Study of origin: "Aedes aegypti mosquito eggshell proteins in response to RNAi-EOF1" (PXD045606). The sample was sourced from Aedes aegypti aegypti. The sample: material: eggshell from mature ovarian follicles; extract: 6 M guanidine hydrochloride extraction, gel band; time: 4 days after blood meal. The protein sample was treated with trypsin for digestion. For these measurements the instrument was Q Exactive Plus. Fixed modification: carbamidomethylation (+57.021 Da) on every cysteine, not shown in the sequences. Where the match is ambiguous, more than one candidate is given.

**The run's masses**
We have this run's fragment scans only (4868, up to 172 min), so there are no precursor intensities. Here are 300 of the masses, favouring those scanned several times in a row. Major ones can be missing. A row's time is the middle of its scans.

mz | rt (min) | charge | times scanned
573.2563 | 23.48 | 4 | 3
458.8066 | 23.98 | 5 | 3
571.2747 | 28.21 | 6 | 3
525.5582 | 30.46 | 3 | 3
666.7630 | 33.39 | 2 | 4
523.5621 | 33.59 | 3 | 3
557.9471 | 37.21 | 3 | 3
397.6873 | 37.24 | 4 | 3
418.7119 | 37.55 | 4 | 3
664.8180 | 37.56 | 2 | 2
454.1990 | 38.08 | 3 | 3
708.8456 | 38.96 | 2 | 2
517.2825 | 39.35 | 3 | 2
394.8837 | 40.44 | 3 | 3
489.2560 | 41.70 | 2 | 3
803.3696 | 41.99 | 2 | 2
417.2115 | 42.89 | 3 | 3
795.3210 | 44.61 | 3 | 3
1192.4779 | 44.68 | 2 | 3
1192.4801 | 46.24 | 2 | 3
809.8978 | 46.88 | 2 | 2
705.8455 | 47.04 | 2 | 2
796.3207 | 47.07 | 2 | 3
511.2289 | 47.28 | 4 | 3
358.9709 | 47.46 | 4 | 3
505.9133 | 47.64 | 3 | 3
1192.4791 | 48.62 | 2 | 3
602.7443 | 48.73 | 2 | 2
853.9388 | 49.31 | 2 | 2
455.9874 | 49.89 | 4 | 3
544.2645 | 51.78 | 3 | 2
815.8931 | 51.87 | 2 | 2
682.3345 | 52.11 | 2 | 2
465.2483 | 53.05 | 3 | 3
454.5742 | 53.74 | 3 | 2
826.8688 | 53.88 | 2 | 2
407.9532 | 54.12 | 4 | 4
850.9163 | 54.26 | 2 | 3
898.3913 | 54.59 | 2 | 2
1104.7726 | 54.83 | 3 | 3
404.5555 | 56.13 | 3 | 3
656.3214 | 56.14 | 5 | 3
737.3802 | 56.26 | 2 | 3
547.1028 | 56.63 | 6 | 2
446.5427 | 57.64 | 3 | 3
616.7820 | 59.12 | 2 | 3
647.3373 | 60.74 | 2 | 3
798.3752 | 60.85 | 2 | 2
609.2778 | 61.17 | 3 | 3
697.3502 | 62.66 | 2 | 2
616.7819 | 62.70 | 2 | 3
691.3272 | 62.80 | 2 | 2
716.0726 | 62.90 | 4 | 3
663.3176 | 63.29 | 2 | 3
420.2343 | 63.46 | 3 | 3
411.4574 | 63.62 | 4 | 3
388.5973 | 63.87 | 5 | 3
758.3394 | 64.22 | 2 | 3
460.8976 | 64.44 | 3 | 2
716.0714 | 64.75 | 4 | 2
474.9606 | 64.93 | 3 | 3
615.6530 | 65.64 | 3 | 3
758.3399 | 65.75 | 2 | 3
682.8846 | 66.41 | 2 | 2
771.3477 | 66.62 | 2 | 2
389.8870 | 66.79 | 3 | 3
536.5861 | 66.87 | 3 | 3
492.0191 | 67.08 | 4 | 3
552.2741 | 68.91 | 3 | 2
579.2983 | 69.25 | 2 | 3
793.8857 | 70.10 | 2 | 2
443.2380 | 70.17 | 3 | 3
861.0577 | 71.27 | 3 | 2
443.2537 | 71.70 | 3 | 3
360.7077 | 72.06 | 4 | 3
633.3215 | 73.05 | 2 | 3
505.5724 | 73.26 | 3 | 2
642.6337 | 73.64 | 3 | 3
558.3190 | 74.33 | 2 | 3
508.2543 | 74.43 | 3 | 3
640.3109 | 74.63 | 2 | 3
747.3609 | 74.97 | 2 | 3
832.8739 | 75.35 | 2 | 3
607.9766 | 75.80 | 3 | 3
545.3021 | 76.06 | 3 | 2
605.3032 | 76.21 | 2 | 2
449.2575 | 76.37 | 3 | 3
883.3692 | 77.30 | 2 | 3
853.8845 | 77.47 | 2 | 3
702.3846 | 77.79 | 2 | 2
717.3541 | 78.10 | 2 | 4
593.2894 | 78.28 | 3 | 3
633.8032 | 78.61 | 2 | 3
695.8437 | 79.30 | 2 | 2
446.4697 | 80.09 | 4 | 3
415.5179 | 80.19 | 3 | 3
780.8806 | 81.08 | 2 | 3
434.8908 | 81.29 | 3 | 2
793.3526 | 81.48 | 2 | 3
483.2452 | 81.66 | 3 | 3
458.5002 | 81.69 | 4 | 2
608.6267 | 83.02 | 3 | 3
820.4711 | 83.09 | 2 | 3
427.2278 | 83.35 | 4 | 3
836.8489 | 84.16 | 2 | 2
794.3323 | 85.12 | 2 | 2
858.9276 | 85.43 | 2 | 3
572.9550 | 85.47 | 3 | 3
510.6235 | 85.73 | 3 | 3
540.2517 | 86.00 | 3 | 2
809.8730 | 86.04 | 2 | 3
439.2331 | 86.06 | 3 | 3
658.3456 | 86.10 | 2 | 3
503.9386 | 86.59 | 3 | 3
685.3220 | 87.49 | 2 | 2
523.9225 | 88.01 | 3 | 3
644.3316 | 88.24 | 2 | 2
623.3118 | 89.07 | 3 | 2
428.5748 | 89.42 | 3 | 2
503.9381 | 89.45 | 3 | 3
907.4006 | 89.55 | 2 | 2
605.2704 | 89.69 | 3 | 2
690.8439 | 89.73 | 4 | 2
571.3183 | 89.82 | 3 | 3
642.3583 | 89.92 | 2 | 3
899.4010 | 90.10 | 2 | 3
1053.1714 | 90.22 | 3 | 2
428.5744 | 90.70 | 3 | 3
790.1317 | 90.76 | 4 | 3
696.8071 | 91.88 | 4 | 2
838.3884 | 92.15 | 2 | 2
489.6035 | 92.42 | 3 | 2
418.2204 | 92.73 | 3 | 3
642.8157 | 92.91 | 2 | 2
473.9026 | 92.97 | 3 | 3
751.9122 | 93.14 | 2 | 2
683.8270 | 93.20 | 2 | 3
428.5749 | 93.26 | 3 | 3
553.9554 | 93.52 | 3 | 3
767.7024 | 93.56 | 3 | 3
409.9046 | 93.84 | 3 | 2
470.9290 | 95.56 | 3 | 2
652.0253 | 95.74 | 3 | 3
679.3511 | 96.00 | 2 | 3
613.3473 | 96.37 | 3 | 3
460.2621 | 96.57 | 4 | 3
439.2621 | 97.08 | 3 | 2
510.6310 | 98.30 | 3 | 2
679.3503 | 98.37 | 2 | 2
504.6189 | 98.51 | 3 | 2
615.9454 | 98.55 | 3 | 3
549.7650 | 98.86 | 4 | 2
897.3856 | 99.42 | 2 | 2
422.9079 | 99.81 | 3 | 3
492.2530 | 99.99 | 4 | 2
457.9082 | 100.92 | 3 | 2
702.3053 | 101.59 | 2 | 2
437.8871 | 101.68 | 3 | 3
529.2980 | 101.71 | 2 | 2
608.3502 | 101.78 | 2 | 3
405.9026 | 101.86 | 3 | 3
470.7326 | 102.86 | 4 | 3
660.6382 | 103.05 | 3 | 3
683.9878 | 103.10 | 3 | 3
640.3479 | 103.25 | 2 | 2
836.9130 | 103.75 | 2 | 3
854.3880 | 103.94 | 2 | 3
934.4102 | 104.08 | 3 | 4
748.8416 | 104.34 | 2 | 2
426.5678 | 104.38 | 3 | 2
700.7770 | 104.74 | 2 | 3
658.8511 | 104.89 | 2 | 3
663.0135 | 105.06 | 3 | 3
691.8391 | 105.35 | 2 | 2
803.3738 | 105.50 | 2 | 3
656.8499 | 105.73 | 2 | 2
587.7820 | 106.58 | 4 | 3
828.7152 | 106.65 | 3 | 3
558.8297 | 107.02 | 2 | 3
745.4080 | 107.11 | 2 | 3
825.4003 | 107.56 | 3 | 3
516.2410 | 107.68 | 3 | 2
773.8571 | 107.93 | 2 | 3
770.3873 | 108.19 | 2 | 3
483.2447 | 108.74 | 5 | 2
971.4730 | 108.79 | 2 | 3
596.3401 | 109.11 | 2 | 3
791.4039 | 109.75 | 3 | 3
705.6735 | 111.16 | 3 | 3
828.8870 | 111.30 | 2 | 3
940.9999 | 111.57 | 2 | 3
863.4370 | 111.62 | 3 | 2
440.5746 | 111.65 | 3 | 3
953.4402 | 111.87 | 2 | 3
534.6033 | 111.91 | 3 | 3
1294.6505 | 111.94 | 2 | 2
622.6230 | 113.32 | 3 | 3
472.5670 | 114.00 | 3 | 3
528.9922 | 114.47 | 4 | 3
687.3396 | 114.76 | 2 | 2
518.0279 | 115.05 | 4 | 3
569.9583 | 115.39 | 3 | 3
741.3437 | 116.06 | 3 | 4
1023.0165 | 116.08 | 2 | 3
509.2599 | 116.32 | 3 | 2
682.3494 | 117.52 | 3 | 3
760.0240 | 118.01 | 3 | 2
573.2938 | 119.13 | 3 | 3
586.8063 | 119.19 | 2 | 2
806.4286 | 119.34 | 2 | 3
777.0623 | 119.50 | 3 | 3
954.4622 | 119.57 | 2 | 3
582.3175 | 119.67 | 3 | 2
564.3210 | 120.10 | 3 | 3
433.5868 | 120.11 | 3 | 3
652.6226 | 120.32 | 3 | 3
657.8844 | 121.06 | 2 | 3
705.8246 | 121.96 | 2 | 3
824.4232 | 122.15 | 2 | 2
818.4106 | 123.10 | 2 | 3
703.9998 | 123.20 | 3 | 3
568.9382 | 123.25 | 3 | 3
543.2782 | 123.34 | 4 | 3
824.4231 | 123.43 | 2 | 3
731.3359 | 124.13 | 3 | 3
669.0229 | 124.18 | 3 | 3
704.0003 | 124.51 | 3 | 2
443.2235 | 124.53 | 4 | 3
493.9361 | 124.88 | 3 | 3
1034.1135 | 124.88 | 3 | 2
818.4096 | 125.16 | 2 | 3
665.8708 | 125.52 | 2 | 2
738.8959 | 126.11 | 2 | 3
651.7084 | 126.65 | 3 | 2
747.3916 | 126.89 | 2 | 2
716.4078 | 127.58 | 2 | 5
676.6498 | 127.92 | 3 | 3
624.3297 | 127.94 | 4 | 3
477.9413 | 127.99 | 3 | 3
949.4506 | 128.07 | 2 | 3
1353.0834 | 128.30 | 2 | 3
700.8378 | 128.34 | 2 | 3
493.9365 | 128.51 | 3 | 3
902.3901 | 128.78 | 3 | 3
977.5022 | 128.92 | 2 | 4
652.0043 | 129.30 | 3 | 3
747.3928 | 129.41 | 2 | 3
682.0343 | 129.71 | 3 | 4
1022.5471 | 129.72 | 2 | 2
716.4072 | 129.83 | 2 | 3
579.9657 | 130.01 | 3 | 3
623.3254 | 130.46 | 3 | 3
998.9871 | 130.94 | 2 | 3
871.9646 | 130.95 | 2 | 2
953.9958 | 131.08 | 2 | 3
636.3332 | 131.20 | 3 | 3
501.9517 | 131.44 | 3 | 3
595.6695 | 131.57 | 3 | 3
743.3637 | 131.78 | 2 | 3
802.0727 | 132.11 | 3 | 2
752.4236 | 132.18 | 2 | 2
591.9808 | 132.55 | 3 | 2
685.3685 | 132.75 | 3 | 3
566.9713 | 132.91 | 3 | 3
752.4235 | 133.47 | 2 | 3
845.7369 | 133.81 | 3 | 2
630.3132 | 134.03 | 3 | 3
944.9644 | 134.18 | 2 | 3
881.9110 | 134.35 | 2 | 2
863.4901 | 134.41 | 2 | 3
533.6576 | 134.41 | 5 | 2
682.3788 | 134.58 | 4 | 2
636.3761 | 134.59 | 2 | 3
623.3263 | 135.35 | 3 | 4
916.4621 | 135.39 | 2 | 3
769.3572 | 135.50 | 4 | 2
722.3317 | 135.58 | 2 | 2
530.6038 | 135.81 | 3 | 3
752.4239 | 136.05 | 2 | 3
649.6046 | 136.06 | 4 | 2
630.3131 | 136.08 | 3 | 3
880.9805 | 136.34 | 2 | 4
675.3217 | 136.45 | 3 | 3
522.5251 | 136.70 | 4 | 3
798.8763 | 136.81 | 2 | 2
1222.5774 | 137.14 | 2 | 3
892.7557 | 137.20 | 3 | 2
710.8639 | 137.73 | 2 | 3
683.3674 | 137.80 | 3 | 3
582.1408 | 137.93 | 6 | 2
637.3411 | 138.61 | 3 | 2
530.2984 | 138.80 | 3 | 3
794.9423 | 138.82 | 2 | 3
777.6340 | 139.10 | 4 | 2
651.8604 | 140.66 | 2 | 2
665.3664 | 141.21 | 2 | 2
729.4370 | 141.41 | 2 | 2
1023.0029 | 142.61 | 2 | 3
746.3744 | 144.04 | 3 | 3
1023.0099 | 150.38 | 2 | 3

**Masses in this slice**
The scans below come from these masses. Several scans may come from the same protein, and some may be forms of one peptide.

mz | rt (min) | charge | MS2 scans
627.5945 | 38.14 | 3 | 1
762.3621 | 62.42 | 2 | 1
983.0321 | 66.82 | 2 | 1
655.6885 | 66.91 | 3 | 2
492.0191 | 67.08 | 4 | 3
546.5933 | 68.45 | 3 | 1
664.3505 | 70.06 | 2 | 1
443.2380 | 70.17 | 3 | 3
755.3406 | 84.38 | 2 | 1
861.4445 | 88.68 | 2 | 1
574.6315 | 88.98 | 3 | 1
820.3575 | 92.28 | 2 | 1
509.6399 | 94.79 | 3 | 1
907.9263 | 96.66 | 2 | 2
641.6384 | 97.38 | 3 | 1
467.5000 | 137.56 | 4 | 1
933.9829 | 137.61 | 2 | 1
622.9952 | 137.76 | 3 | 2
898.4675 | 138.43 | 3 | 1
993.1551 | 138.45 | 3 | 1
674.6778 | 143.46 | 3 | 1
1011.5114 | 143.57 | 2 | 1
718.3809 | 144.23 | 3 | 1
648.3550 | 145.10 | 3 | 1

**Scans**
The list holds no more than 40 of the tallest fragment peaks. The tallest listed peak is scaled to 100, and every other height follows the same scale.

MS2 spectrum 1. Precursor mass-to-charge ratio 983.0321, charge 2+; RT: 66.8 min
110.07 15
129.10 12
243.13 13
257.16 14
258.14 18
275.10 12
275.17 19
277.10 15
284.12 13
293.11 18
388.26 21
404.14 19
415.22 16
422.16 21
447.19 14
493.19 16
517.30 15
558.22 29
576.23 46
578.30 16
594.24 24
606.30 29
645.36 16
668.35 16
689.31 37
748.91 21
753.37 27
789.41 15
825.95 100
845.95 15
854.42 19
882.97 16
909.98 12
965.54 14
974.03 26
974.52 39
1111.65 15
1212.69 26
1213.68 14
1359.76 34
Matched peaks: 275.17 (y2 +QK); 388.26 (y3 +L); 517.30 (y4 +E); 645.36 (y5 +Q); 1111.65 (y9); 1212.69 (y10 +T); 1359.76 (y11 +F); 748.91 (y12 2+ +H); 825.95 (y14 2+ +PG); 882.97 (y15 2+ +N); 606.30 (b6); 753.37 (b7 +F); 854.42 (b8 +T); 789.41 (b14 2+); 845.95 (b15 2+ +L); 909.98 (b16 2+ +Q); 129.10 (y1-H2O); 257.16 (y2-H2O); 258.14 (y2-NH3); 965.54 (y8-H2O); 578.30 (a6); 974.03 (p-H2O 2+); 974.52 (p-NH3 2+); 243.13 (internal-EL); 668.35 (internal-PGHFTK); 110.07 (H immonium)
Best hit: LSNPGHFTKPQLQELQK (secure, 99%)
Source protein: Uncharacterized protein (5564694, A0A6I8U8Z2)

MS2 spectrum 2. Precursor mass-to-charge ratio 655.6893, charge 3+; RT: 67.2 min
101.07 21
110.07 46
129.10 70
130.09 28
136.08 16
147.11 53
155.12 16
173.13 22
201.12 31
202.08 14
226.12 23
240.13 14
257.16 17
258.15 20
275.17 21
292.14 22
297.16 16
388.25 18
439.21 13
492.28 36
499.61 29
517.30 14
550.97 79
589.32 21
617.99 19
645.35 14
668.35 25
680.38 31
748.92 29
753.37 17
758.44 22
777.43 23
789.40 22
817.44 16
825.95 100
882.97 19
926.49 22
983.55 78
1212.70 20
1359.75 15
The same neutral mass as scan 1, at another charge and at about the same time. Recurring here: scan 1's y3, y4, y5, y10, y11, y12 2+, y14 2+ and y15 2+.
Matched peaks: 147.11 (y1 +K); 275.17 (y2 +Q); 388.25 (y3 +L); 517.30 (y4 +E); 645.35 (y5 +Q); 758.44 (y6 +L); 983.55 (y8 +PQ); 492.28 (y8 2+); 1212.70 (y10 +TK); 1359.75 (y11 +F); 680.38 (y11 2+); 748.92 (y12 2+ +H); 777.43 (y13 2+ +G); 825.95 (y14 2+ +P); 550.97 (y14 3+); 882.97 (y15 2+ +N); 926.49 (y16 2+ +S); 617.99 (y16 3+); 201.12 (b2 +LS); 753.37 (b7); 789.40 (b14 2+); 129.10 (y1-H2O); 130.09 (y1-NH3); 257.16 (y2-H2O); 258.15 (y2-NH3); 817.44 (y14-NH3 2+); 297.16 (b3-H2O); 173.13 (a2); 202.08 (internal-SN); 226.12 (internal-PQ); 292.14 (internal-PGH); 439.21 (internal-PGHF); 668.35 (internal-PGHFTK); 101.07 (Q immonium); 110.07 (H immonium)
Best hit: LSNPGHFTKPQLQELQK (secure, 99%)
Source protein: Uncharacterized protein (5564694, A0A6I8U8Z2)

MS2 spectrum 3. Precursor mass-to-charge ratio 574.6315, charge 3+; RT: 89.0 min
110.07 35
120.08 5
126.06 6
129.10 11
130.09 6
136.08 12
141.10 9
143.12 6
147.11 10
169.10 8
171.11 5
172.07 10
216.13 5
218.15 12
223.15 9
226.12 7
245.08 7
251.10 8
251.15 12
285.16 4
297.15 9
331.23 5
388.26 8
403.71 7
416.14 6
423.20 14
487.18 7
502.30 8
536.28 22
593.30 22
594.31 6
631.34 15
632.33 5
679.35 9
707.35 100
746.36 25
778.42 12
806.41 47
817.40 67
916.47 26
Matched peaks: 147.11 (y1 +K); 218.15 (y2 +A); 331.23 (y3 +I); 388.26 (y4 +G); 502.30 (y5 +N); 631.34 (y6 +E); 746.36 (y7 +D); 817.40 (y8 +A); 916.47 (y9 +V); 251.15 (b2 +HI); 423.20 (b4 +GD); 536.28 (b5 +L); 593.30 (b6 +G); 297.15 (b6 2+); 707.35 (b7 +N); 806.41 (b8 +V); 403.71 (b8 2+); 129.10 (y1-H2O); 130.09 (y1-NH3); 223.15 (a2); 679.35 (a7); 778.42 (a8); 143.12 (internal-IG-CO); 171.11 (internal-IG); 172.07 (internal-GN); 245.08 (internal-DE); 285.16 (internal-LGN); 416.14 (internal-DENG); 110.07 (H immonium)
Best hit: HIGDLGNVVADENGIAK (secure, 99%)
Source protein: Superoxide dismutase [Cu-Zn] (5567695, A0A6I8TDP3)

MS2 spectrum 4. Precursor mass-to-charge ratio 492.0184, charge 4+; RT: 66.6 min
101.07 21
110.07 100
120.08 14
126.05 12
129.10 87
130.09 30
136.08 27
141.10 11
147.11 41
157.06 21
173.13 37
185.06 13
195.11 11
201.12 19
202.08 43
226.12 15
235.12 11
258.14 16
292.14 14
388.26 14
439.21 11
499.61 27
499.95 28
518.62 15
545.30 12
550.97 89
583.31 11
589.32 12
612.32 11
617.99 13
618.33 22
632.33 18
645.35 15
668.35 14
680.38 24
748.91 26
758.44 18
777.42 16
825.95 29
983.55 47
The same neutral mass as scan 2, in a different charge state. Recurring here: that scan's y6, y8, y11 2+, y12 2+, y13 2+, y14 2+, y14 3+ and y16 3+.
Matched peaks: 147.11 (y1 +K); 388.26 (y3 +LQ); 645.35 (y5 +QE); 758.44 (y6 +L); 983.55 (y8 +PQ); 680.38 (y11 2+ +FTK); 748.91 (y12 2+ +H); 499.61 (y12 3+); 777.42 (y13 2+ +G); 518.62 (y13 3+); 825.95 (y14 2+ +P); 550.97 (y14 3+); 617.99 (y16 3+ +SN); 201.12 (b2 +LS); 129.10 (y1-H2O); 130.09 (y1-NH3); 258.14 (y2-NH3); 173.13 (a2); 202.08 (internal-SN); 226.12 (internal-PQ); 292.14 (internal-PGH); 439.21 (internal-PGHF); 668.35 (internal-PGHFTK); 101.07 (Q immonium); 110.07 (H immonium); 120.08 (F immonium); 499.95 (y12 3+ iso1); 618.33 (y16 3+ iso1)
Best hit: LSNPGHFTKPQLQELQK (secure, 99%)
Source protein: Uncharacterized protein (5564694, A0A6I8U8Z2)

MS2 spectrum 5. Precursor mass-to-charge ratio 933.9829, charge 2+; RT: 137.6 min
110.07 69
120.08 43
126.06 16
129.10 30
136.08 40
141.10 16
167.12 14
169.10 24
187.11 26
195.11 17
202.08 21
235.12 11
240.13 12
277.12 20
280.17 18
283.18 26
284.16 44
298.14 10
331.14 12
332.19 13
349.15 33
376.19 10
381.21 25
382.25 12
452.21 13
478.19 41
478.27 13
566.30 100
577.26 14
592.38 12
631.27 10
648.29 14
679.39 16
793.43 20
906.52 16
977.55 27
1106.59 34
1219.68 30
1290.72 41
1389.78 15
Matched peaks: 332.19 (y3 +ANK); 566.30 (y5 +PH); 679.39 (y6 +L); 793.43 (y7 +N); 906.52 (y8 +L); 977.55 (y9 +A); 1106.59 (y10 +E); 1219.68 (y11 +L); 1290.72 (y12 +A); 1389.78 (y13 +V); 202.08 (b2 +NS); 349.15 (b3 +F); 478.19 (b4 +E); 577.26 (b5 +V); 648.29 (b6 +A); 129.10 (y1-H2O); 331.14 (b3-H2O); 631.27 (b6-NH3); 235.12 (internal-PH); 277.12 (internal-FE); 376.19 (internal-FEV); 110.07 (H immonium); 120.08 (F immonium)
Best hit: NSFEVALEALNLPHANK (probable, 90%)
Source protein: Uncharacterized protein (5564694, A0A6I8U8Z2)

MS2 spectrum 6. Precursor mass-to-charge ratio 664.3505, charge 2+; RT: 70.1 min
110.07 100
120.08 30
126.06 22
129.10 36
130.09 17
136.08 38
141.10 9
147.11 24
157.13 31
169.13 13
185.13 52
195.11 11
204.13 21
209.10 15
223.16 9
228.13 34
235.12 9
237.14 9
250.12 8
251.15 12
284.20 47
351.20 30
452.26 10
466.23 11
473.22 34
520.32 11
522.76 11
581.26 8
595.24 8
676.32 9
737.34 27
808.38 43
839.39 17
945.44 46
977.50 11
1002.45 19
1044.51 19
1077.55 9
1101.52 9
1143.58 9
Matched peaks: 147.11 (y1 +K); 204.13 (y2 +G); 351.20 (y3 +F); 466.23 (y4 +D); 581.26 (y5 +D); 737.34 (y7 +GV); 808.38 (y8 +A); 945.44 (y9 +H); 473.22 (y9 2+); 1044.51 (y10 +V); 522.76 (y10 2+); 1143.58 (y11 +V); 185.13 (b2 +AI); 284.20 (b3 +V); 520.32 (b5 +VH); 977.50 (b10); 129.10 (y1-H2O); 130.09 (y1-NH3); 157.13 (a2); 209.10 (internal-HA); 228.13 (internal-AGV); 237.14 (internal-VH); 110.07 (H immonium); 120.08 (F immonium)
Best hit: AIVVHAGVDDFGK (secure, 99%)
Source protein: Superoxide dismutase [Cu-Zn] (5567695, A0A6I8TDP3)

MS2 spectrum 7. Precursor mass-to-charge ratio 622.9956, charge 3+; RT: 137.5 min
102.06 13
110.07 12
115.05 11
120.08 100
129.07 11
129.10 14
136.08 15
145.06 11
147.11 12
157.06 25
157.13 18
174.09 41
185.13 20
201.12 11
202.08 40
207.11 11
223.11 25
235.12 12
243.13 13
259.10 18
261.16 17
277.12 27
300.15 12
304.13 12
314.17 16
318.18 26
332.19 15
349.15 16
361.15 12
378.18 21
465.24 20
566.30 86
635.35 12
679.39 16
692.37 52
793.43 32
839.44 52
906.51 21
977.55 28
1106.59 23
The same neutral mass as scan 5, in a different charge state and at about the same time. The peaks in common include that scan's b3, y3, y5, y6, y7, y8, y9 and y10.
Matched peaks: 147.11 (y1 +K); 261.16 (y2 +N); 332.19 (y3 +A); 566.30 (y5 +PH); 679.39 (y6 +L); 793.43 (y7 +N); 906.51 (y8 +L); 977.55 (y9 +A); 1106.59 (y10 +E); 202.08 (b2 +NS); 349.15 (b3 +F); 129.10 (y1-H2O); 174.09 (a2); 157.13 (internal-AL-CO); 185.13 (internal-AL); 235.12 (internal-PH); 243.13 (internal-LE); 277.12 (internal-FE); 300.15 (internal-EVA); 314.17 (internal-ALE); 102.06 (E immonium); 110.07 (H immonium); 120.08 (F immonium)
Best hit: NSFEVALEALNLPHANK (secure, 99%)
Source protein: Uncharacterized protein (5564694, A0A6I8U8Z2)

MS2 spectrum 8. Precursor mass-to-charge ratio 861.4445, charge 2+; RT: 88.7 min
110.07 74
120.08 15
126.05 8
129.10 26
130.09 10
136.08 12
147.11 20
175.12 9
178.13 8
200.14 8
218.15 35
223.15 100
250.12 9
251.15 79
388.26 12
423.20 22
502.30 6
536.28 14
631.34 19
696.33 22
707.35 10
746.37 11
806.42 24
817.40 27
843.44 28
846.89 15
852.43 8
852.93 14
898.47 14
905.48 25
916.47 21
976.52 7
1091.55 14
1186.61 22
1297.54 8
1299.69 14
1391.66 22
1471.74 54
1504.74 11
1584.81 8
The same neutral mass as scan 3, in a different charge state and at about the same time. Shared peaks include that scan's y1, y2, y4, y5, y6, y7, y8 and y9.
Matched peaks: 147.11 (y1 +K); 218.15 (y2 +A); 388.26 (y4 +GI); 502.30 (y5 +N); 631.34 (y6 +E); 746.37 (y7 +D); 817.40 (y8 +A); 916.47 (y9 +V); 1186.61 (y12 +GNV); 1299.69 (y13 +L); 1471.74 (y15 +GD); 1584.81 (y16 +I); 251.15 (b2 +HI); 423.20 (b4 +GD); 536.28 (b5 +L); 707.35 (b7 +GN); 806.42 (b8 +V); 905.48 (b9 +V); 976.52 (b10 +A); 1091.55 (b11 +D); 1391.66 (b14 +ENG); 696.33 (b14 2+); 1504.74 (b15 +I); 129.10 (y1-H2O); 130.09 (y1-NH3); 200.14 (y2-H2O); 898.47 (y9-H2O); 223.15 (a2); 852.43 (p-H2O 2+); 852.93 (p-NH3 2+); 110.07 (H immonium)
Best hit: HIGDLGNVVADENGIAK (secure, 99%)
Source protein: Superoxide dismutase [Cu-Zn] (5567695, A0A6I8TDP3)

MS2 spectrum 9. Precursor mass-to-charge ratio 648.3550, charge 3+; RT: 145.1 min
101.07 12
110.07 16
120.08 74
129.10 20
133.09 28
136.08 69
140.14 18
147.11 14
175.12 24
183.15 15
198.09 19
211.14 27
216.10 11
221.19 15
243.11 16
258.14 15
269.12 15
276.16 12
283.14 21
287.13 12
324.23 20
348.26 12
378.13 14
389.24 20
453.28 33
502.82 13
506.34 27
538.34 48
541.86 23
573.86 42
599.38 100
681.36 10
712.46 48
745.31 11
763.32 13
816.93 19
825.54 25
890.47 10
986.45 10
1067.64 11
Matched peaks: 147.11 (y1 +K); 276.16 (y2 +E); 389.24 (y3 +I); 599.38 (y5 +PL); 712.46 (y6 +L); 825.54 (y7 +L); 1067.64 (y9 +NQ); 216.10 (b3 +AGS); 287.13 (b4 +A); 763.32 (b8); 129.10 (y1-H2O); 258.14 (y2-H2O); 198.09 (b3-H2O); 269.12 (b4-H2O); 745.31 (b8-H2O); 101.07 (a2); 183.15 (internal-LP-CO); 211.14 (internal-LP); 243.11 (internal-NQ); 324.23 (internal-LLP); 378.13 (internal-DDF); 120.08 (F immonium)
Best hit: AGSAVDDFINQLLPLIEK (secure, 99%)
Source protein: 6-phosphogluconate dehydrogenase, decarboxylating (AaeL_AAEL005931, Q178E4)

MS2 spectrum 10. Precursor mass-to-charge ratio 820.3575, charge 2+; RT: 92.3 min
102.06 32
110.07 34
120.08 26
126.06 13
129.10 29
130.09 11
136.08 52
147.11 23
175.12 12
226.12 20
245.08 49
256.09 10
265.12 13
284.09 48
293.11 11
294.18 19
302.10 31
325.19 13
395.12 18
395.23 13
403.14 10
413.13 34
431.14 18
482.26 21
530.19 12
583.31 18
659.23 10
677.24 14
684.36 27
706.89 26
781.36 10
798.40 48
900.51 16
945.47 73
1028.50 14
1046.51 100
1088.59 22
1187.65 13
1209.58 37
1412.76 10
Matched peaks: 147.11 (y1 +K); 294.18 (y2 +F); 395.23 (y3 +T); 482.26 (y4 +S); 583.31 (y5 +T); 684.36 (y6 +T); 798.40 (y7 +N); 945.47 (y8 +F); 1046.51 (y9 +T); 1209.58 (y10 +Y); 302.10 (b3 +EGD); 431.14 (b4 +E); 129.10 (y1-H2O); 130.09 (y1-NH3); 1028.50 (y9-H2O); 284.09 (b3-H2O); 413.13 (b4-H2O); 677.24 (b6-H2O); 102.06 (a1); 403.14 (a4); 245.08 (internal-DE); 265.12 (internal-YT); 293.11 (internal-EY); 120.08 (F immonium); 136.08 (Y immonium)
Best hit: EGDEYTFNTTSTFK (secure, 99%)
Source protein: Fatty acid-binding protein, muscle (110681114, A0A903VMS3)

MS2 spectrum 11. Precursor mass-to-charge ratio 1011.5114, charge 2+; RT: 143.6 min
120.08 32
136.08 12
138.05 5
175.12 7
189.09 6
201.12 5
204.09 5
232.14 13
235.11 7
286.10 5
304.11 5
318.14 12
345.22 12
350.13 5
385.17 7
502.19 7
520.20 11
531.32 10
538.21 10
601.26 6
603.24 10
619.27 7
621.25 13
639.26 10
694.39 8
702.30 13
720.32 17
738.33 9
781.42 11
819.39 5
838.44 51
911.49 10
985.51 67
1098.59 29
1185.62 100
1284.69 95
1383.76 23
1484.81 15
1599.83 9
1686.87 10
Matched peaks: 175.12 (y1 +R); 232.14 (y2 +G); 345.22 (y3 +L); 531.32 (y5 +SV); 694.39 (y6 +Y); 781.42 (y7 +S); 838.44 (y8 +G); 985.51 (y9 +F); 1098.59 (y10 +L); 1185.62 (y11 +S); 1284.69 (y12 +V); 1383.76 (y13 +V); 1484.81 (y14 +T); 1599.83 (y15 +D); 1686.87 (y16 +S); 189.09 (b2 +TS); 538.21 (b5 +FSD); 639.26 (b6 +T); 738.33 (b7 +V); 318.14 (b3-H2O); 520.20 (b5-H2O); 621.25 (b6-H2O); 720.32 (b7-H2O); 819.39 (b8-H2O); 201.12 (internal-TV); 235.11 (internal-SF); 286.10 (internal-SDT-H2O); 304.11 (internal-SDT); 350.13 (internal-FSD); 120.08 (F immonium); 136.08 (Y immonium)
Best hit: TSFSDTVVSLFGSYSVLGR (secure, 99%)
Source protein: Superoxide dismutase [Cu-Zn] (5567695, A0A6I8TDP3)

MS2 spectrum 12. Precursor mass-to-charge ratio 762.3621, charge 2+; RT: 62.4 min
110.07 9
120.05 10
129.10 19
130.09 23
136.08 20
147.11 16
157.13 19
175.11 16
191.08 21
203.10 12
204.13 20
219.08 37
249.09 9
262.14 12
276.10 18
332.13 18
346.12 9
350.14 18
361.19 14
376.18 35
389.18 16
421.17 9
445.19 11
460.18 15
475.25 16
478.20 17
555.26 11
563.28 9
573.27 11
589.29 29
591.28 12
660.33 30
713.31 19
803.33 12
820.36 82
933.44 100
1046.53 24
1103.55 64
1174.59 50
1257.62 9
Matched peaks: 147.11 (y1 +K); 262.14 (y2 +D); 376.18 (y3 +N); 475.25 (y4 +V); 589.29 (y5 +N); 660.33 (y6 +A); 820.36 (y7 +C); 933.44 (y8 +I); 1046.53 (y9 +I); 1103.55 (y10 +G); 1174.59 (y11 +A); 203.10 (b2 +TT); 350.14 (b3 +M[Oxidation]); 421.17 (b4 +A); 478.20 (b5 +G); 591.28 (b6 +I); 129.10 (y1-H2O); 130.09 (y1-NH3); 803.33 (y7-NH3); 1257.62 (y12-CH4SO); 332.13 (b3-H2O); 460.18 (b5-H2O); 573.27 (b6-H2O); 175.11 (a2); 563.28 (a6); 191.08 (internal-M[Oxidation]A-CO); 219.08 (internal-M[Oxidation]A); 249.09 (internal-TM[Oxidation]); 276.10 (internal-M[Oxidation]AG); 346.12 (internal-CAN); 389.18 (internal-M[Oxidation]AGI); 445.19 (internal-CANV)
Best hit: TTM[Oxidation]AGIICANVNDK (secure, 99%)
Source protein: Uncharacterized protein (5564694, A0A6I8U8Z2)

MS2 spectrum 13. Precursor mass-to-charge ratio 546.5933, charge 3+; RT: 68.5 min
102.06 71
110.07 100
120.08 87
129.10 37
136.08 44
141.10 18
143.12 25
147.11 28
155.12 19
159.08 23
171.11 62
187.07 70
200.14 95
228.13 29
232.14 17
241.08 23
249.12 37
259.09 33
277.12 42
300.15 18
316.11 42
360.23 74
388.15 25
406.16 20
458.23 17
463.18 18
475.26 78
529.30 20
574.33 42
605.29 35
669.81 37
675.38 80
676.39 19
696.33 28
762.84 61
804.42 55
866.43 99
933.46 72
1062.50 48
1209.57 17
Matched peaks: 147.11 (y1 +K); 360.23 (y3 +GR); 475.26 (y4 +D); 574.33 (y5 +V); 675.38 (y6 +T); 804.42 (y7 +E); 933.46 (y8 +E); 1062.50 (y9 +E); 1209.57 (y10 +F); 605.29 (y10 2+); 669.81 (y11 2+ +E); 762.84 (y13 2+ +GE); 171.11 (b2 +LG); 300.15 (b3 +E); 129.10 (y1-H2O); 143.12 (a2); 159.08 (internal-GE-CO); 187.07 (internal-GE); 241.08 (internal-EE-H2O); 249.12 (internal-EF-CO); 259.09 (internal-EE); 277.12 (internal-EF); 316.11 (internal-GEE); 388.15 (internal-EEF-H2O); 406.16 (internal-EEF); 463.18 (internal-GEEF); 102.06 (E immonium); 120.08 (F immonium)
Best hit: LGEEFEEETVDGRK (secure, 99%)
Source protein: Fatty acid-binding protein, muscle (110681114, A0A903VMS3)

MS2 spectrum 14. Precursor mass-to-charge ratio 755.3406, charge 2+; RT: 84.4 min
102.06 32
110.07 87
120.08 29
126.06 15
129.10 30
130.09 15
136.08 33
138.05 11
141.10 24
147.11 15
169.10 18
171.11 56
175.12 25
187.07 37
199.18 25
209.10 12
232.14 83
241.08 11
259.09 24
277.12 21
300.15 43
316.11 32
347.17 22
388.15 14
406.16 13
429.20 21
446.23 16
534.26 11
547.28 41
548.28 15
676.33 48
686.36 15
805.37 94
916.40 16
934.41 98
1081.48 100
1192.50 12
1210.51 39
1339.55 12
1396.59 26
Compared with scan 13, this peptide measures about 128.09 Da lighter. The peaks in common include scan 13's b2 and b3. Moved by the same mass: scan 13's y3 to 232.14 (y2 here), y4 to 347.17 (y3 here), y5 to 446.23 (y4 here), y6 to 547.28 (y5 here), y7 to 676.33 (y6 here).
Matched peaks: 175.12 (y1 +R); 232.14 (y2 +G); 347.17 (y3 +D); 446.23 (y4 +V); 547.28 (y5 +T); 676.33 (y6 +E); 805.37 (y7 +E); 934.41 (y8 +E); 1081.48 (y9 +F); 1210.51 (y10 +E); 1339.55 (y11 +E); 1396.59 (y12 +G); 171.11 (b2 +LG); 300.15 (b3 +E); 429.20 (b4 +E); 916.40 (y8-H2O); 1192.50 (y10-H2O); 187.07 (internal-GE); 241.08 (internal-EE-H2O); 259.09 (internal-EE); 277.12 (internal-EF); 316.11 (internal-GEE); 388.15 (internal-EEF-H2O); 406.16 (internal-EEF); 102.06 (E immonium); 120.08 (F immonium)
Best hit: LGEEFEEETVDGR (secure, 99%)
Source protein: Fatty acid-binding protein, muscle (110681114, A0A903VMS3)

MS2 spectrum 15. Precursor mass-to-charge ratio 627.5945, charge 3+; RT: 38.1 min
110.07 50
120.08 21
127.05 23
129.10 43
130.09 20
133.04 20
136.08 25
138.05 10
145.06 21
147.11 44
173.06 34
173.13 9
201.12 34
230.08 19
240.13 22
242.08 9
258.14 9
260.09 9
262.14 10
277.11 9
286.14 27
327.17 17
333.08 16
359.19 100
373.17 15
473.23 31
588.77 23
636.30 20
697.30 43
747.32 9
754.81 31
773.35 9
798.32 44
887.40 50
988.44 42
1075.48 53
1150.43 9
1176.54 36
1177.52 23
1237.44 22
Matched peaks: 147.11 (y1 +K); 262.14 (y2 +D); 359.19 (y3 +P); 473.23 (y4 +N); 636.30 (y5 +Y); 773.35 (y6 +H); 887.40 (y8 +GG); 988.44 (y9 +T); 1075.48 (y10 +S); 1176.54 (y11 +T); 588.77 (y11 2+); 697.30 (y13 2+ +GC); 754.81 (y14 2+ +D); 798.32 (y15 2+ +S); 173.06 (b2 +GD); 286.14 (b3 +L); 373.17 (b4 +S); 129.10 (y1-H2O); 130.09 (y1-NH3); 145.06 (a2); 258.14 (a3); 173.13 (internal-LS-CO); 201.12 (internal-LS); 242.08 (internal-SDG-H2O); 260.09 (internal-SDG); 333.08 (internal-DGC); 110.07 (H immonium); 133.04 (C(cam) immonium); 136.08 (Y immonium)
Best hit: GDLSDGCTSTGGHYNPDK (secure, 99%)
Source protein: Superoxide dismutase [Cu-Zn] (5567695, A0A6I8TDP3)

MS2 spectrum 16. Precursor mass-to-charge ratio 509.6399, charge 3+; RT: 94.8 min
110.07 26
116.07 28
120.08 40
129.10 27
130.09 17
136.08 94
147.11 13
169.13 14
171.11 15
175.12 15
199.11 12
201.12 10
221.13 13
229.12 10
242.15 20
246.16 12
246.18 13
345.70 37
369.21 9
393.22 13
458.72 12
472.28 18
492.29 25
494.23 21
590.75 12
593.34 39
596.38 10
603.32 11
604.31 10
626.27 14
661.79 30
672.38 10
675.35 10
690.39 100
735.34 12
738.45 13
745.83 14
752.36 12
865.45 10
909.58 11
Matched peaks: 175.12 (y1 +R); 393.22 (y3 +AF); 492.29 (y4 +V); 593.34 (y5 +T); 690.39 (y6 +P); 345.70 (y6 2+); 242.15 (b2 +LQ); 738.45 (b7); 672.38 (y6-H2O); 369.21 (internal-PLAS); 120.08 (F immonium)
Best hit: LQKPLASVPTVAFR (secure, 99%)
Source protein: AAEL004873-PA (AaeL_AAEL004873, Q17BS2)

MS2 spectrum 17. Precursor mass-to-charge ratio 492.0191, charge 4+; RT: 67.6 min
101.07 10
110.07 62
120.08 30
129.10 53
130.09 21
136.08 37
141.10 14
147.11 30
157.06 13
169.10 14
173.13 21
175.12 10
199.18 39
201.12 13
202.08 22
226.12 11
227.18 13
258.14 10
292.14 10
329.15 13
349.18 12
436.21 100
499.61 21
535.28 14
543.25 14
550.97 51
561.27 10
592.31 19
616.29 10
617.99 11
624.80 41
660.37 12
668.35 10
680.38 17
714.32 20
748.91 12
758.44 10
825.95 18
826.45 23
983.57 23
Same neutral mass as scan 2, in a different charge state and at about the same time. Shared peaks include scan 2's b2, y1, y6, y11 2+, y12 2+, y14 2+, y14 3+ and y16 3+.
Matched peaks: 147.11 (y1 +K); 758.44 (y6); 680.38 (y11 2+); 748.91 (y12 2+ +H); 499.61 (y12 3+); 825.95 (y14 2+ +PG); 550.97 (y14 3+); 617.99 (y16 3+ +SN); 201.12 (b2 +LS); 129.10 (y1-H2O); 130.09 (y1-NH3); 258.14 (y2-NH3); 173.13 (a2); 292.14 (internal-PGH); 101.07 (Q immonium); 110.07 (H immonium); 120.08 (F immonium); 826.45 (y14 2+ iso1)
Best hit: LSNPGHFTKPQLQELQK (secure, 99%)
Source protein: Uncharacterized protein (5564694, A0A6I8U8Z2)

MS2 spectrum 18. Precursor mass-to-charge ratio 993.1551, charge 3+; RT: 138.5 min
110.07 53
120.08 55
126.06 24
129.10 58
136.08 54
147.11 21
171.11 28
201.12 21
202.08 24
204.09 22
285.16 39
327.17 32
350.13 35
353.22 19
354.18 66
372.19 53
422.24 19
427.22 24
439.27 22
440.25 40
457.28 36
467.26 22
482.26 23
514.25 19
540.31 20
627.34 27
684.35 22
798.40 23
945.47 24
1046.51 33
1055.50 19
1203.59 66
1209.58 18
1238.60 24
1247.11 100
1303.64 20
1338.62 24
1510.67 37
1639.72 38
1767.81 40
Relative to scan 10, this peptide measures about 1337.74 Da heavier. The peaks in common include that scan's y1, y4, y6, y7, y8, y9 and y10.
Matched peaks: 147.11 (y1 +K); 482.26 (y4 +STF); 684.35 (y6 +TT); 798.40 (y7 +N); 945.47 (y8 +F); 1046.51 (y9 +T); 1209.58 (y10 +Y); 1338.62 (y11 +E); 1510.67 (y13 +GD); 1639.72 (y14 +E); 1767.81 (y15 +K); 1203.59 (y21 2+); 1247.11 (y22 2+ +S); 1303.64 (y23 2+ +I); 171.11 (b2 +LG); 285.16 (b3 +N); 372.19 (b4 +S); 129.10 (y1-H2O); 1238.60 (y22-NH3 2+); 354.18 (b4-H2O); 467.26 (b5-H2O); 201.12 (internal-SI); 202.08 (internal-NS); 427.22 (internal-PTVE); 540.31 (internal-PTVEL); 120.08 (F immonium); 136.08 (Y immonium)
Best hit: LGNSISPTVELVKEGDEYTFNTTSTFK (secure, 99%)
Source protein: Fatty acid-binding protein, muscle (110681114, A0A903VMS3)

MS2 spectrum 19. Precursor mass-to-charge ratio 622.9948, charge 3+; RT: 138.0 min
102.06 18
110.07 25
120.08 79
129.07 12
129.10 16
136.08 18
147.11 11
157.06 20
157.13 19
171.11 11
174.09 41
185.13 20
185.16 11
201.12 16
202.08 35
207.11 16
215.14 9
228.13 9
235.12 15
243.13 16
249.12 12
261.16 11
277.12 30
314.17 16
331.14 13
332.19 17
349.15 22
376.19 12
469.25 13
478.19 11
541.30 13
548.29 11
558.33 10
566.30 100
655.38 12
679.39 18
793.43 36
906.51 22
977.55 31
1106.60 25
Same precursor as scan 7. Recurring here: that scan's y2, y3, y5, y6, y7, y8, y9 and y10.
Matched peaks: 147.11 (y1 +K); 261.16 (y2 +N); 332.19 (y3 +A); 469.25 (y4 +H); 566.30 (y5 +P); 679.39 (y6 +L); 793.43 (y7 +N); 906.51 (y8 +L); 977.55 (y9 +A); 1106.60 (y10 +E); 202.08 (b2 +NS); 349.15 (b3 +F); 478.19 (b4 +E); 129.10 (y1-H2O); 331.14 (b3-H2O); 174.09 (a2); 157.13 (internal-AL-CO); 171.11 (internal-VA); 185.13 (internal-AL); 215.14 (internal-LE-CO); 228.13 (internal-LN); 243.13 (internal-LE); 249.12 (internal-FE-CO); 277.12 (internal-FE); 314.17 (internal-ALE); 376.19 (internal-FEV); 102.06 (E immonium); 110.07 (H immonium); 120.08 (F immonium)
Best hit: NSFEVALEALNLPHANK (secure, 99%)
Source protein: Uncharacterized protein (5564694, A0A6I8U8Z2)

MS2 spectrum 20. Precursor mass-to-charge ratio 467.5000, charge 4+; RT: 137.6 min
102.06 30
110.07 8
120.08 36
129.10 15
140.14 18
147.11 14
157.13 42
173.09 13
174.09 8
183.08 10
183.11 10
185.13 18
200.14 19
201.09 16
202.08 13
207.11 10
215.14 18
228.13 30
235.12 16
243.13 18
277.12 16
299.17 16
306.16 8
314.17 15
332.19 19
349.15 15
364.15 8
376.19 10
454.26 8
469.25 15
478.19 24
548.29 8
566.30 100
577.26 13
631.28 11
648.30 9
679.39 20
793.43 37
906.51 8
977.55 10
Same neutral mass as scan 7, at another charge and at about the same time. Recurring here: that scan's b3, y1, y3, y5, y6, y7, y8 and y9.
Matched peaks: 147.11 (y1 +K); 332.19 (y3 +AN); 469.25 (y4 +H); 566.30 (y5 +P); 679.39 (y6 +L); 793.43 (y7 +N); 906.51 (y8 +L); 977.55 (y9 +A); 202.08 (b2 +NS); 349.15 (b3 +F); 478.19 (b4 +E); 577.26 (b5 +V); 648.30 (b6 +A); 129.10 (y1-H2O); 631.28 (b6-NH3); 174.09 (a2); 157.13 (internal-AL-CO); 173.09 (internal-EA-CO); 183.08 (internal-EA-H2O); 185.13 (internal-AL); 200.14 (internal-LN-CO); 201.09 (internal-EA); 215.14 (internal-LE-CO); 228.13 (internal-LN); 235.12 (internal-PH); 243.13 (internal-LE); 277.12 (internal-FE); 299.17 (internal-ALN); 306.16 (internal-PHA); 314.17 (internal-ALE); 364.15 (internal-SFE); 376.19 (internal-FEV); 102.06 (E immonium); 110.07 (H immonium); 120.08 (F immonium)
Best hit: NSFEVALEALNLPHANK (secure, 99%)
Source protein: Uncharacterized protein (5564694, A0A6I8U8Z2)

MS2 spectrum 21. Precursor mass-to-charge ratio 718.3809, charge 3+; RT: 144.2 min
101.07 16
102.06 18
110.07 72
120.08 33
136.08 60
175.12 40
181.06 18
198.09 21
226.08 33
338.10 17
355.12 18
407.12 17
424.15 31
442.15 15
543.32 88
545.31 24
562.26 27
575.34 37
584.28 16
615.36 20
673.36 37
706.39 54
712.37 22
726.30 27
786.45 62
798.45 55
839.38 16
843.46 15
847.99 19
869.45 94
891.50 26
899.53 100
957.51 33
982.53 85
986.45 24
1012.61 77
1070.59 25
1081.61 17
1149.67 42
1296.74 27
Matched peaks: 175.12 (y1 +R); 545.31 (y4 +QIE); 673.36 (y5 +Q); 786.45 (y6 +L); 899.53 (y7 +L); 1012.61 (y8 +L); 1149.67 (y9 +H); 575.34 (y9 2+); 1296.74 (y10 +F); 798.45 (y13 2+ +ADI); 847.99 (y14 2+ +V); 891.50 (y15 2+ +S); 226.08 (b2-NH3); 355.12 (b3-NH3); 442.15 (b4-NH3); 726.30 (b7-H2O); 839.38 (b8-H2O); 986.45 (b9-H2O); 562.26 (b10-H2O 2+); 101.07 (a1); 712.37 (p-H2O 3+); 102.06 (E immonium); 110.07 (H immonium); 120.08 (F immonium)
Best hit: QNESVADIFHLLLQQIER (secure, 99%)
Source protein: AAEL008179-PA (AaeL_AAEL008179, A0A1S4FIU8)
Likely co-fragmented peptide: LAIM[Oxidation]VALDNLVIYYPSLAR [z=3] - 543.32 (y5); 615.36 (b6); 706.39 (y6); 843.46 (b8); 869.45 (y7); 957.51 (b9); 982.53 (y8); 1070.59 (b10); 1081.61 (y9)

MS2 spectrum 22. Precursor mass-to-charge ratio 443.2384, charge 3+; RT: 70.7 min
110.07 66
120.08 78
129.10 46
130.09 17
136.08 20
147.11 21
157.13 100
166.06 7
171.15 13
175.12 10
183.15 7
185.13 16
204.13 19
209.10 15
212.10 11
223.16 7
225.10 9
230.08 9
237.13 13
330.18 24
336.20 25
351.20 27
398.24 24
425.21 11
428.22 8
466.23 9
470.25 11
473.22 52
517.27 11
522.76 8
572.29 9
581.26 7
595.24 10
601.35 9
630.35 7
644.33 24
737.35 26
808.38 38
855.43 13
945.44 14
Same neutral mass as scan 6, in a different charge state. Recurring here: that scan's y3, y4, y5, y7, y8, y9, y9 2+ and y10 2+.
Matched peaks: 147.11 (y1 +K); 204.13 (y2 +G); 351.20 (y3 +F); 466.23 (y4 +D); 581.26 (y5 +D); 737.35 (y7 +GV); 808.38 (y8 +A); 945.44 (y9 +H); 473.22 (y9 2+); 522.76 (y10 2+ +V); 572.29 (y11 2+ +V); 185.13 (b2 +AI); 129.10 (y1-H2O); 130.09 (y1-NH3); 157.13 (a2); 209.10 (internal-HA); 237.13 (internal-VH); 336.20 (internal-VVH); 110.07 (H immonium); 120.08 (F immonium)
Best hit: AIVVHAGVDDFGK (secure, 99%)
Source protein: Superoxide dismutase [Cu-Zn] (5567695, A0A6I8TDP3)

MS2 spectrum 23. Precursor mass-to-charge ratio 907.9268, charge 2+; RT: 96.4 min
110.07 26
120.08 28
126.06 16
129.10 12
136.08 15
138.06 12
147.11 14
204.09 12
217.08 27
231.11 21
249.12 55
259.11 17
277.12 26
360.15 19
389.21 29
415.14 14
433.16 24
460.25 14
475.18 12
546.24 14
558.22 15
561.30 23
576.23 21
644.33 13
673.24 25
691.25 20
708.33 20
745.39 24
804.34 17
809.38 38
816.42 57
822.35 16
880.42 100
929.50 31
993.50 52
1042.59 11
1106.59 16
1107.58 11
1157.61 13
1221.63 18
Matched peaks: 147.11 (y1 +K); 389.21 (y4 +GNA); 460.25 (y5 +A); 561.30 (y6 +T); 708.33 (y7 +M[Oxidation]); 809.38 (y8 +T); 880.42 (y9 +A); 993.50 (y10 +I); 1106.59 (y11 +L); 277.12 (b2 +EF); 822.35 (b7); 129.10 (y1-H2O); 745.39 (y8-CH4SO); 816.42 (y9-CH4SO); 929.50 (y10-CH4SO); 1042.59 (y11-CH4SO); 259.11 (b2-H2O); 360.15 (b3-H2O); 475.18 (b4-H2O); 576.23 (b5-H2O); 691.25 (b6-H2O); 804.34 (b7-H2O); 249.12 (a2); 217.08 (internal-TD); 433.16 (internal-TDTD); 120.08 (F immonium)
Best hit: EFTDTDLIATM[Oxidation]TAGNAK (secure, 99%)
Source protein: Fatty acid-binding protein, muscle (110681114, A0A903VMS3)

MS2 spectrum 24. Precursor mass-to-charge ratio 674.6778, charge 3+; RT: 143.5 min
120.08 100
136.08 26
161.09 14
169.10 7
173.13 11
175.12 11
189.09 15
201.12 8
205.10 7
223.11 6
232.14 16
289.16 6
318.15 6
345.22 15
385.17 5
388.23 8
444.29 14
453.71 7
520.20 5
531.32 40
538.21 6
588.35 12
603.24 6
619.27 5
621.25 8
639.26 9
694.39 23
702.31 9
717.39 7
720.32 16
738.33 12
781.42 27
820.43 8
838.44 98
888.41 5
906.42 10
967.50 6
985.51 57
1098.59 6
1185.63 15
Same neutral mass as scan 11, at another charge and at about the same time. Recurring here: that scan's y3, y5, y6, y7, y8, y9, y10 and y11.
Matched peaks: 175.12 (y1 +R); 232.14 (y2 +G); 345.22 (y3 +L); 444.29 (y4 +V); 531.32 (y5 +S); 694.39 (y6 +Y); 781.42 (y7 +S); 838.44 (y8 +G); 985.51 (y9 +F); 1098.59 (y10 +L); 1185.63 (y11 +S); 189.09 (b2 +TS); 538.21 (b5 +FSD); 639.26 (b6 +T); 738.33 (b7 +V); 820.43 (y8-H2O); 967.50 (y9-H2O); 318.15 (b3-H2O); 520.20 (b5-H2O); 621.25 (b6-H2O); 720.32 (b7-H2O); 906.42 (b9-H2O); 161.09 (a2); 173.13 (internal-TV-CO); 201.12 (internal-TV); 205.10 (internal-FG); 120.08 (F immonium); 136.08 (Y immonium)
Best hit: TSFSDTVVSLFGSYSVLGR (secure, 99%)
Source protein: Superoxide dismutase [Cu-Zn] (5567695, A0A6I8TDP3)

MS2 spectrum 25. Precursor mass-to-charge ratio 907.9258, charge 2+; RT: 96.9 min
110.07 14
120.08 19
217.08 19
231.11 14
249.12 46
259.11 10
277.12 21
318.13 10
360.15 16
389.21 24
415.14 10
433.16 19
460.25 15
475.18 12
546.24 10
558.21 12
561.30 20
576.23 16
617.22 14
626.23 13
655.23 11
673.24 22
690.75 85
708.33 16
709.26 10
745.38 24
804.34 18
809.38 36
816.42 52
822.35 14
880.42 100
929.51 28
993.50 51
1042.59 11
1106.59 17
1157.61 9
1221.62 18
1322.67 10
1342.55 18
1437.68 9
Same precursor as scan 23. Shared peaks include that scan's y4, y5, y6, y7, y8, y9, y10 and y11.
Matched peaks: 389.21 (y4); 460.25 (y5 +A); 561.30 (y6 +T); 708.33 (y7 +M[Oxidation]); 809.38 (y8 +T); 880.42 (y9 +A); 993.50 (y10 +I); 1106.59 (y11 +L); 1221.62 (y12 +D); 1322.67 (y13 +T); 1437.68 (y14 +D); 277.12 (b2 +EF); 822.35 (b7); 745.38 (y8-CH4SO); 816.42 (y9-CH4SO); 929.51 (y10-CH4SO); 1042.59 (y11-CH4SO); 1157.61 (y12-CH4SO); 259.11 (b2-H2O); 360.15 (b3-H2O); 475.18 (b4-H2O); 576.23 (b5-H2O); 804.34 (b7-H2O); 249.12 (a2); 217.08 (internal-TD); 318.13 (internal-TDT); 433.16 (internal-TDTD); 120.08 (F immonium)
Best hit: EFTDTDLIATM[Oxidation]TAGNAK (secure, 99%)
Source protein: Fatty acid-binding protein, muscle (110681114, A0A903VMS3)

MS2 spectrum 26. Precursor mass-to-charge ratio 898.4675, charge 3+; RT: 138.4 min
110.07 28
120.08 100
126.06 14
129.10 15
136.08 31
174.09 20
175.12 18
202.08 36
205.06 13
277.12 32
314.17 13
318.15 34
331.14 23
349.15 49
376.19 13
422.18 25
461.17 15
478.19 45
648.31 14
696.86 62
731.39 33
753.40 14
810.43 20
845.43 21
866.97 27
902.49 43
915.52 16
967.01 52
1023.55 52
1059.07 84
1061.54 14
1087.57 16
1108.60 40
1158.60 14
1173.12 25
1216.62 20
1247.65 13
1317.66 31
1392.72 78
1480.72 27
Relative to scan 20, this peptide measures about 826.41 Da heavier. The peaks in common include that scan's b2, b3 and b4. Moved by the same mass: that scan's y3 to 1158.60 (y10 here), y5 to 1392.72 (y12 here).
Matched peaks: 175.12 (y1 +R); 422.18 (y3 +SC); 731.39 (y6 +PLV); 845.43 (y7 +N); 1087.57 (y9 +NK); 1158.60 (y10 +A); 1392.72 (y12 +PH); 696.86 (y12 2+); 753.40 (y13 2+ +L); 810.43 (y14 2+ +N); 866.97 (y15 2+ +L); 902.49 (y16 2+ +A); 967.01 (y17 2+ +E); 1023.55 (y18 2+ +L); 1059.07 (y19 2+ +A); 1108.60 (y20 2+ +V); 1173.12 (y21 2+ +E); 202.08 (b2 +NS); 349.15 (b3 +F); 478.19 (b4 +E); 331.14 (b3-H2O); 461.17 (b4-NH3); 174.09 (a2); 277.12 (internal-FE); 314.17 (internal-ALE); 376.19 (internal-FEV); 110.07 (H immonium); 120.08 (F immonium)
Best hit: NSFEVALEALNLPHANKNPLVSCR (secure, 99%)
Source protein: Uncharacterized protein (5564694, A0A6I8U8Z2)
Likely co-fragmented peptide: M[Oxidation]GLYTDDAGIDVALATR [z=2] - 205.06 (b2); 318.15 (b3); 915.52 (y9); 1216.62 (y12); 1317.66 (y13); 1480.72 (y14)

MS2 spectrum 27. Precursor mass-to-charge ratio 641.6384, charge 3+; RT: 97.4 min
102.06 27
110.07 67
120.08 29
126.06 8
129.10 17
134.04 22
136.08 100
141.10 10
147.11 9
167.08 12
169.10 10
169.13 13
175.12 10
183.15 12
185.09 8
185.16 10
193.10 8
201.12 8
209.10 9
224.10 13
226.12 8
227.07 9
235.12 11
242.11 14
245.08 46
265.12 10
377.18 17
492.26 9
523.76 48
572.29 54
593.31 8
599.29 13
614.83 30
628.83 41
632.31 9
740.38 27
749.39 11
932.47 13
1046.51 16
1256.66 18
Matched peaks: 134.04 (y1 +D); 201.12 (b2 +SL); 599.29 (b5 +FHN); 932.47 (b8 +PHV); 1046.51 (b9 +N); 523.76 (b9 2+); 572.29 (b10 2+ +P); 1256.66 (b11 +L); 628.83 (b11 2+); 749.39 (b14 2+ +PSG); 245.08 (y2-H2O); 740.38 (b14-H2O 2+); 167.08 (internal-PS-H2O); 185.09 (internal-PS); 224.10 (internal-PSG-H2O); 235.12 (internal-PH); 242.11 (internal-PSG); 102.06 (E immonium); 110.07 (H immonium); 120.08 (F immonium); 136.08 (Y immonium)
Best hit: SLFHNPHVNPLPSGYED (secure, 99%)
Source protein: AAEL000929-PA (AaeL_AAEL000929, Q17MY2)

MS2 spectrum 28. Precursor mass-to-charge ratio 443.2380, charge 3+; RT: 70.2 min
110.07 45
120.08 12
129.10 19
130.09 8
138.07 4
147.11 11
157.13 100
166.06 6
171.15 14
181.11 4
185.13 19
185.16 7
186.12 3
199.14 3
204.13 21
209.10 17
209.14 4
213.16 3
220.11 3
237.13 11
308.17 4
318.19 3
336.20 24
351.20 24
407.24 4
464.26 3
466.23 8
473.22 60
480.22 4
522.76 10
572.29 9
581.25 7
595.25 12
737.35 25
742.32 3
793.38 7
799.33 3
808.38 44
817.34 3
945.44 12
Same precursor as scan 22. The peaks in common include scan 22's y4, y5, y7, y8, y9, y9 2+, y10 2+ and y11 2+.
Matched peaks: 147.11 (y1 +K); 204.13 (y2 +G); 351.20 (y3 +F); 466.23 (y4 +D); 581.25 (y5 +D); 737.35 (y7 +GV); 808.38 (y8 +A); 945.44 (y9 +H); 473.22 (y9 2+); 522.76 (y10 2+ +V); 572.29 (y11 2+ +V); 185.13 (b2 +AI); 129.10 (y1-H2O); 130.09 (y1-NH3); 186.12 (y2-H2O); 157.13 (a2); 171.15 (internal-VV-CO); 181.11 (internal-HA-CO); 185.16 (internal-IV-CO); 199.14 (internal-VV); 209.10 (internal-HA); 209.14 (internal-VH-CO); 213.16 (internal-IV); 237.13 (internal-VH); 308.17 (internal-VHA); 336.20 (internal-VVH); 407.24 (internal-VVHA); 110.07 (H immonium); 120.08 (F immonium)
Best hit: AIVVHAGVDDFGK (secure, 99%)
Source protein: Superoxide dismutase [Cu-Zn] (5567695, A0A6I8TDP3)

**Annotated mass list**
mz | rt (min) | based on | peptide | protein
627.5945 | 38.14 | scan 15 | GDLSDGCTSTGGHYNPDK | Superoxide dismutase [Cu-Zn] (A0A6I8TDP3)
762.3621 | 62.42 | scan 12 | TTM[Oxidation]AGIICANVNDK | Uncharacterized protein (A0A6I8U8Z2)
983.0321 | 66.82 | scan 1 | LSNPGHFTKPQLQELQK | Uncharacterized protein (A0A6I8U8Z2)
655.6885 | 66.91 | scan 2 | LSNPGHFTKPQLQELQK | Uncharacterized protein (A0A6I8U8Z2)
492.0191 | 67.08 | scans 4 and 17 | LSNPGHFTKPQLQELQK | Uncharacterized protein (A0A6I8U8Z2)
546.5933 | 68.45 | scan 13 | LGEEFEEETVDGRK | Fatty acid-binding protein, muscle (A0A903VMS3)
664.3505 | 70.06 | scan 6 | AIVVHAGVDDFGK | Superoxide dismutase [Cu-Zn] (A0A6I8TDP3)
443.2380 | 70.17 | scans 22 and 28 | AIVVHAGVDDFGK | Superoxide dismutase [Cu-Zn] (A0A6I8TDP3)
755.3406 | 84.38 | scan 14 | LGEEFEEETVDGR | Fatty acid-binding protein, muscle (A0A903VMS3)
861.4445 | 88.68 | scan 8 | HIGDLGNVVADENGIAK | Superoxide dismutase [Cu-Zn] (A0A6I8TDP3)
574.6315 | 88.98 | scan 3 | HIGDLGNVVADENGIAK | Superoxide dismutase [Cu-Zn] (A0A6I8TDP3)
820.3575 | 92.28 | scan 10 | EGDEYTFNTTSTFK | Fatty acid-binding protein, muscle (A0A903VMS3)
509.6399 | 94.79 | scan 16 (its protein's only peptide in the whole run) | LQKPLASVPTVAFR | AAEL004873-PA (Q17BS2) (rests on one peptide)
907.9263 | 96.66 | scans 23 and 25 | EFTDTDLIATM[Oxidation]TAGNAK | Fatty acid-binding protein, muscle (A0A903VMS3)
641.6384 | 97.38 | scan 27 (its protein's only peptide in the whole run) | SLFHNPHVNPLPSGYED | AAEL000929-PA (Q17MY2) (rests on one peptide)
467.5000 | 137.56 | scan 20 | NSFEVALEALNLPHANK | Uncharacterized protein (A0A6I8U8Z2)
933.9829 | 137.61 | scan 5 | NSFEVALEALNLPHANK | Uncharacterized protein (A0A6I8U8Z2)
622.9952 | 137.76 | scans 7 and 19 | NSFEVALEALNLPHANK | Uncharacterized protein (A0A6I8U8Z2)
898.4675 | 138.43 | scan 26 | NSFEVALEALNLPHANKNPLVSCR | Uncharacterized protein (A0A6I8U8Z2)
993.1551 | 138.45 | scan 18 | LGNSISPTVELVKEGDEYTFNTTSTFK | Fatty acid-binding protein, muscle (A0A903VMS3)
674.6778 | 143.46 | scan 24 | TSFSDTVVSLFGSYSVLGR | Superoxide dismutase [Cu-Zn] (A0A6I8TDP3)
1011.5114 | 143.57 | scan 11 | TSFSDTVVSLFGSYSVLGR | Superoxide dismutase [Cu-Zn] (A0A6I8TDP3)
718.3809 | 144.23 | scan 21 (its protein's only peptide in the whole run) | QNESVADIFHLLLQQIER | AAEL008179-PA (A0A1S4FIU8) (rests on one peptide)
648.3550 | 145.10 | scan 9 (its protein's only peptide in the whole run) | AGSAVDDFINQLLPLIEK | 6-phosphogluconate dehydrogenase, decarboxylating (Q178E4) (rests on one peptide)

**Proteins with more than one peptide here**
- Scans 1, 2, 4, 5, 7, 12, 17, 19, 20 and 26: 4 peptides of Uncharacterized protein (5564694, A0A6I8U8Z2). These scans cover residues 710-764 of its 778 residues.
- Scans 3, 6, 8, 11, 15, 22, 24 and 28: 4 peptides of Superoxide dismutase [Cu-Zn] (5567695, A0A6I8TDP3). These scans cover residues 71-88 and 100-148 of its 209 residues.
- Scans 10, 13, 14, 18, 23 and 25: 5 peptides of Fatty acid-binding protein, muscle (110681114, A0A903VMS3). These scans cover residues 60-86, 94-107 and 135-151 of its 159 residues.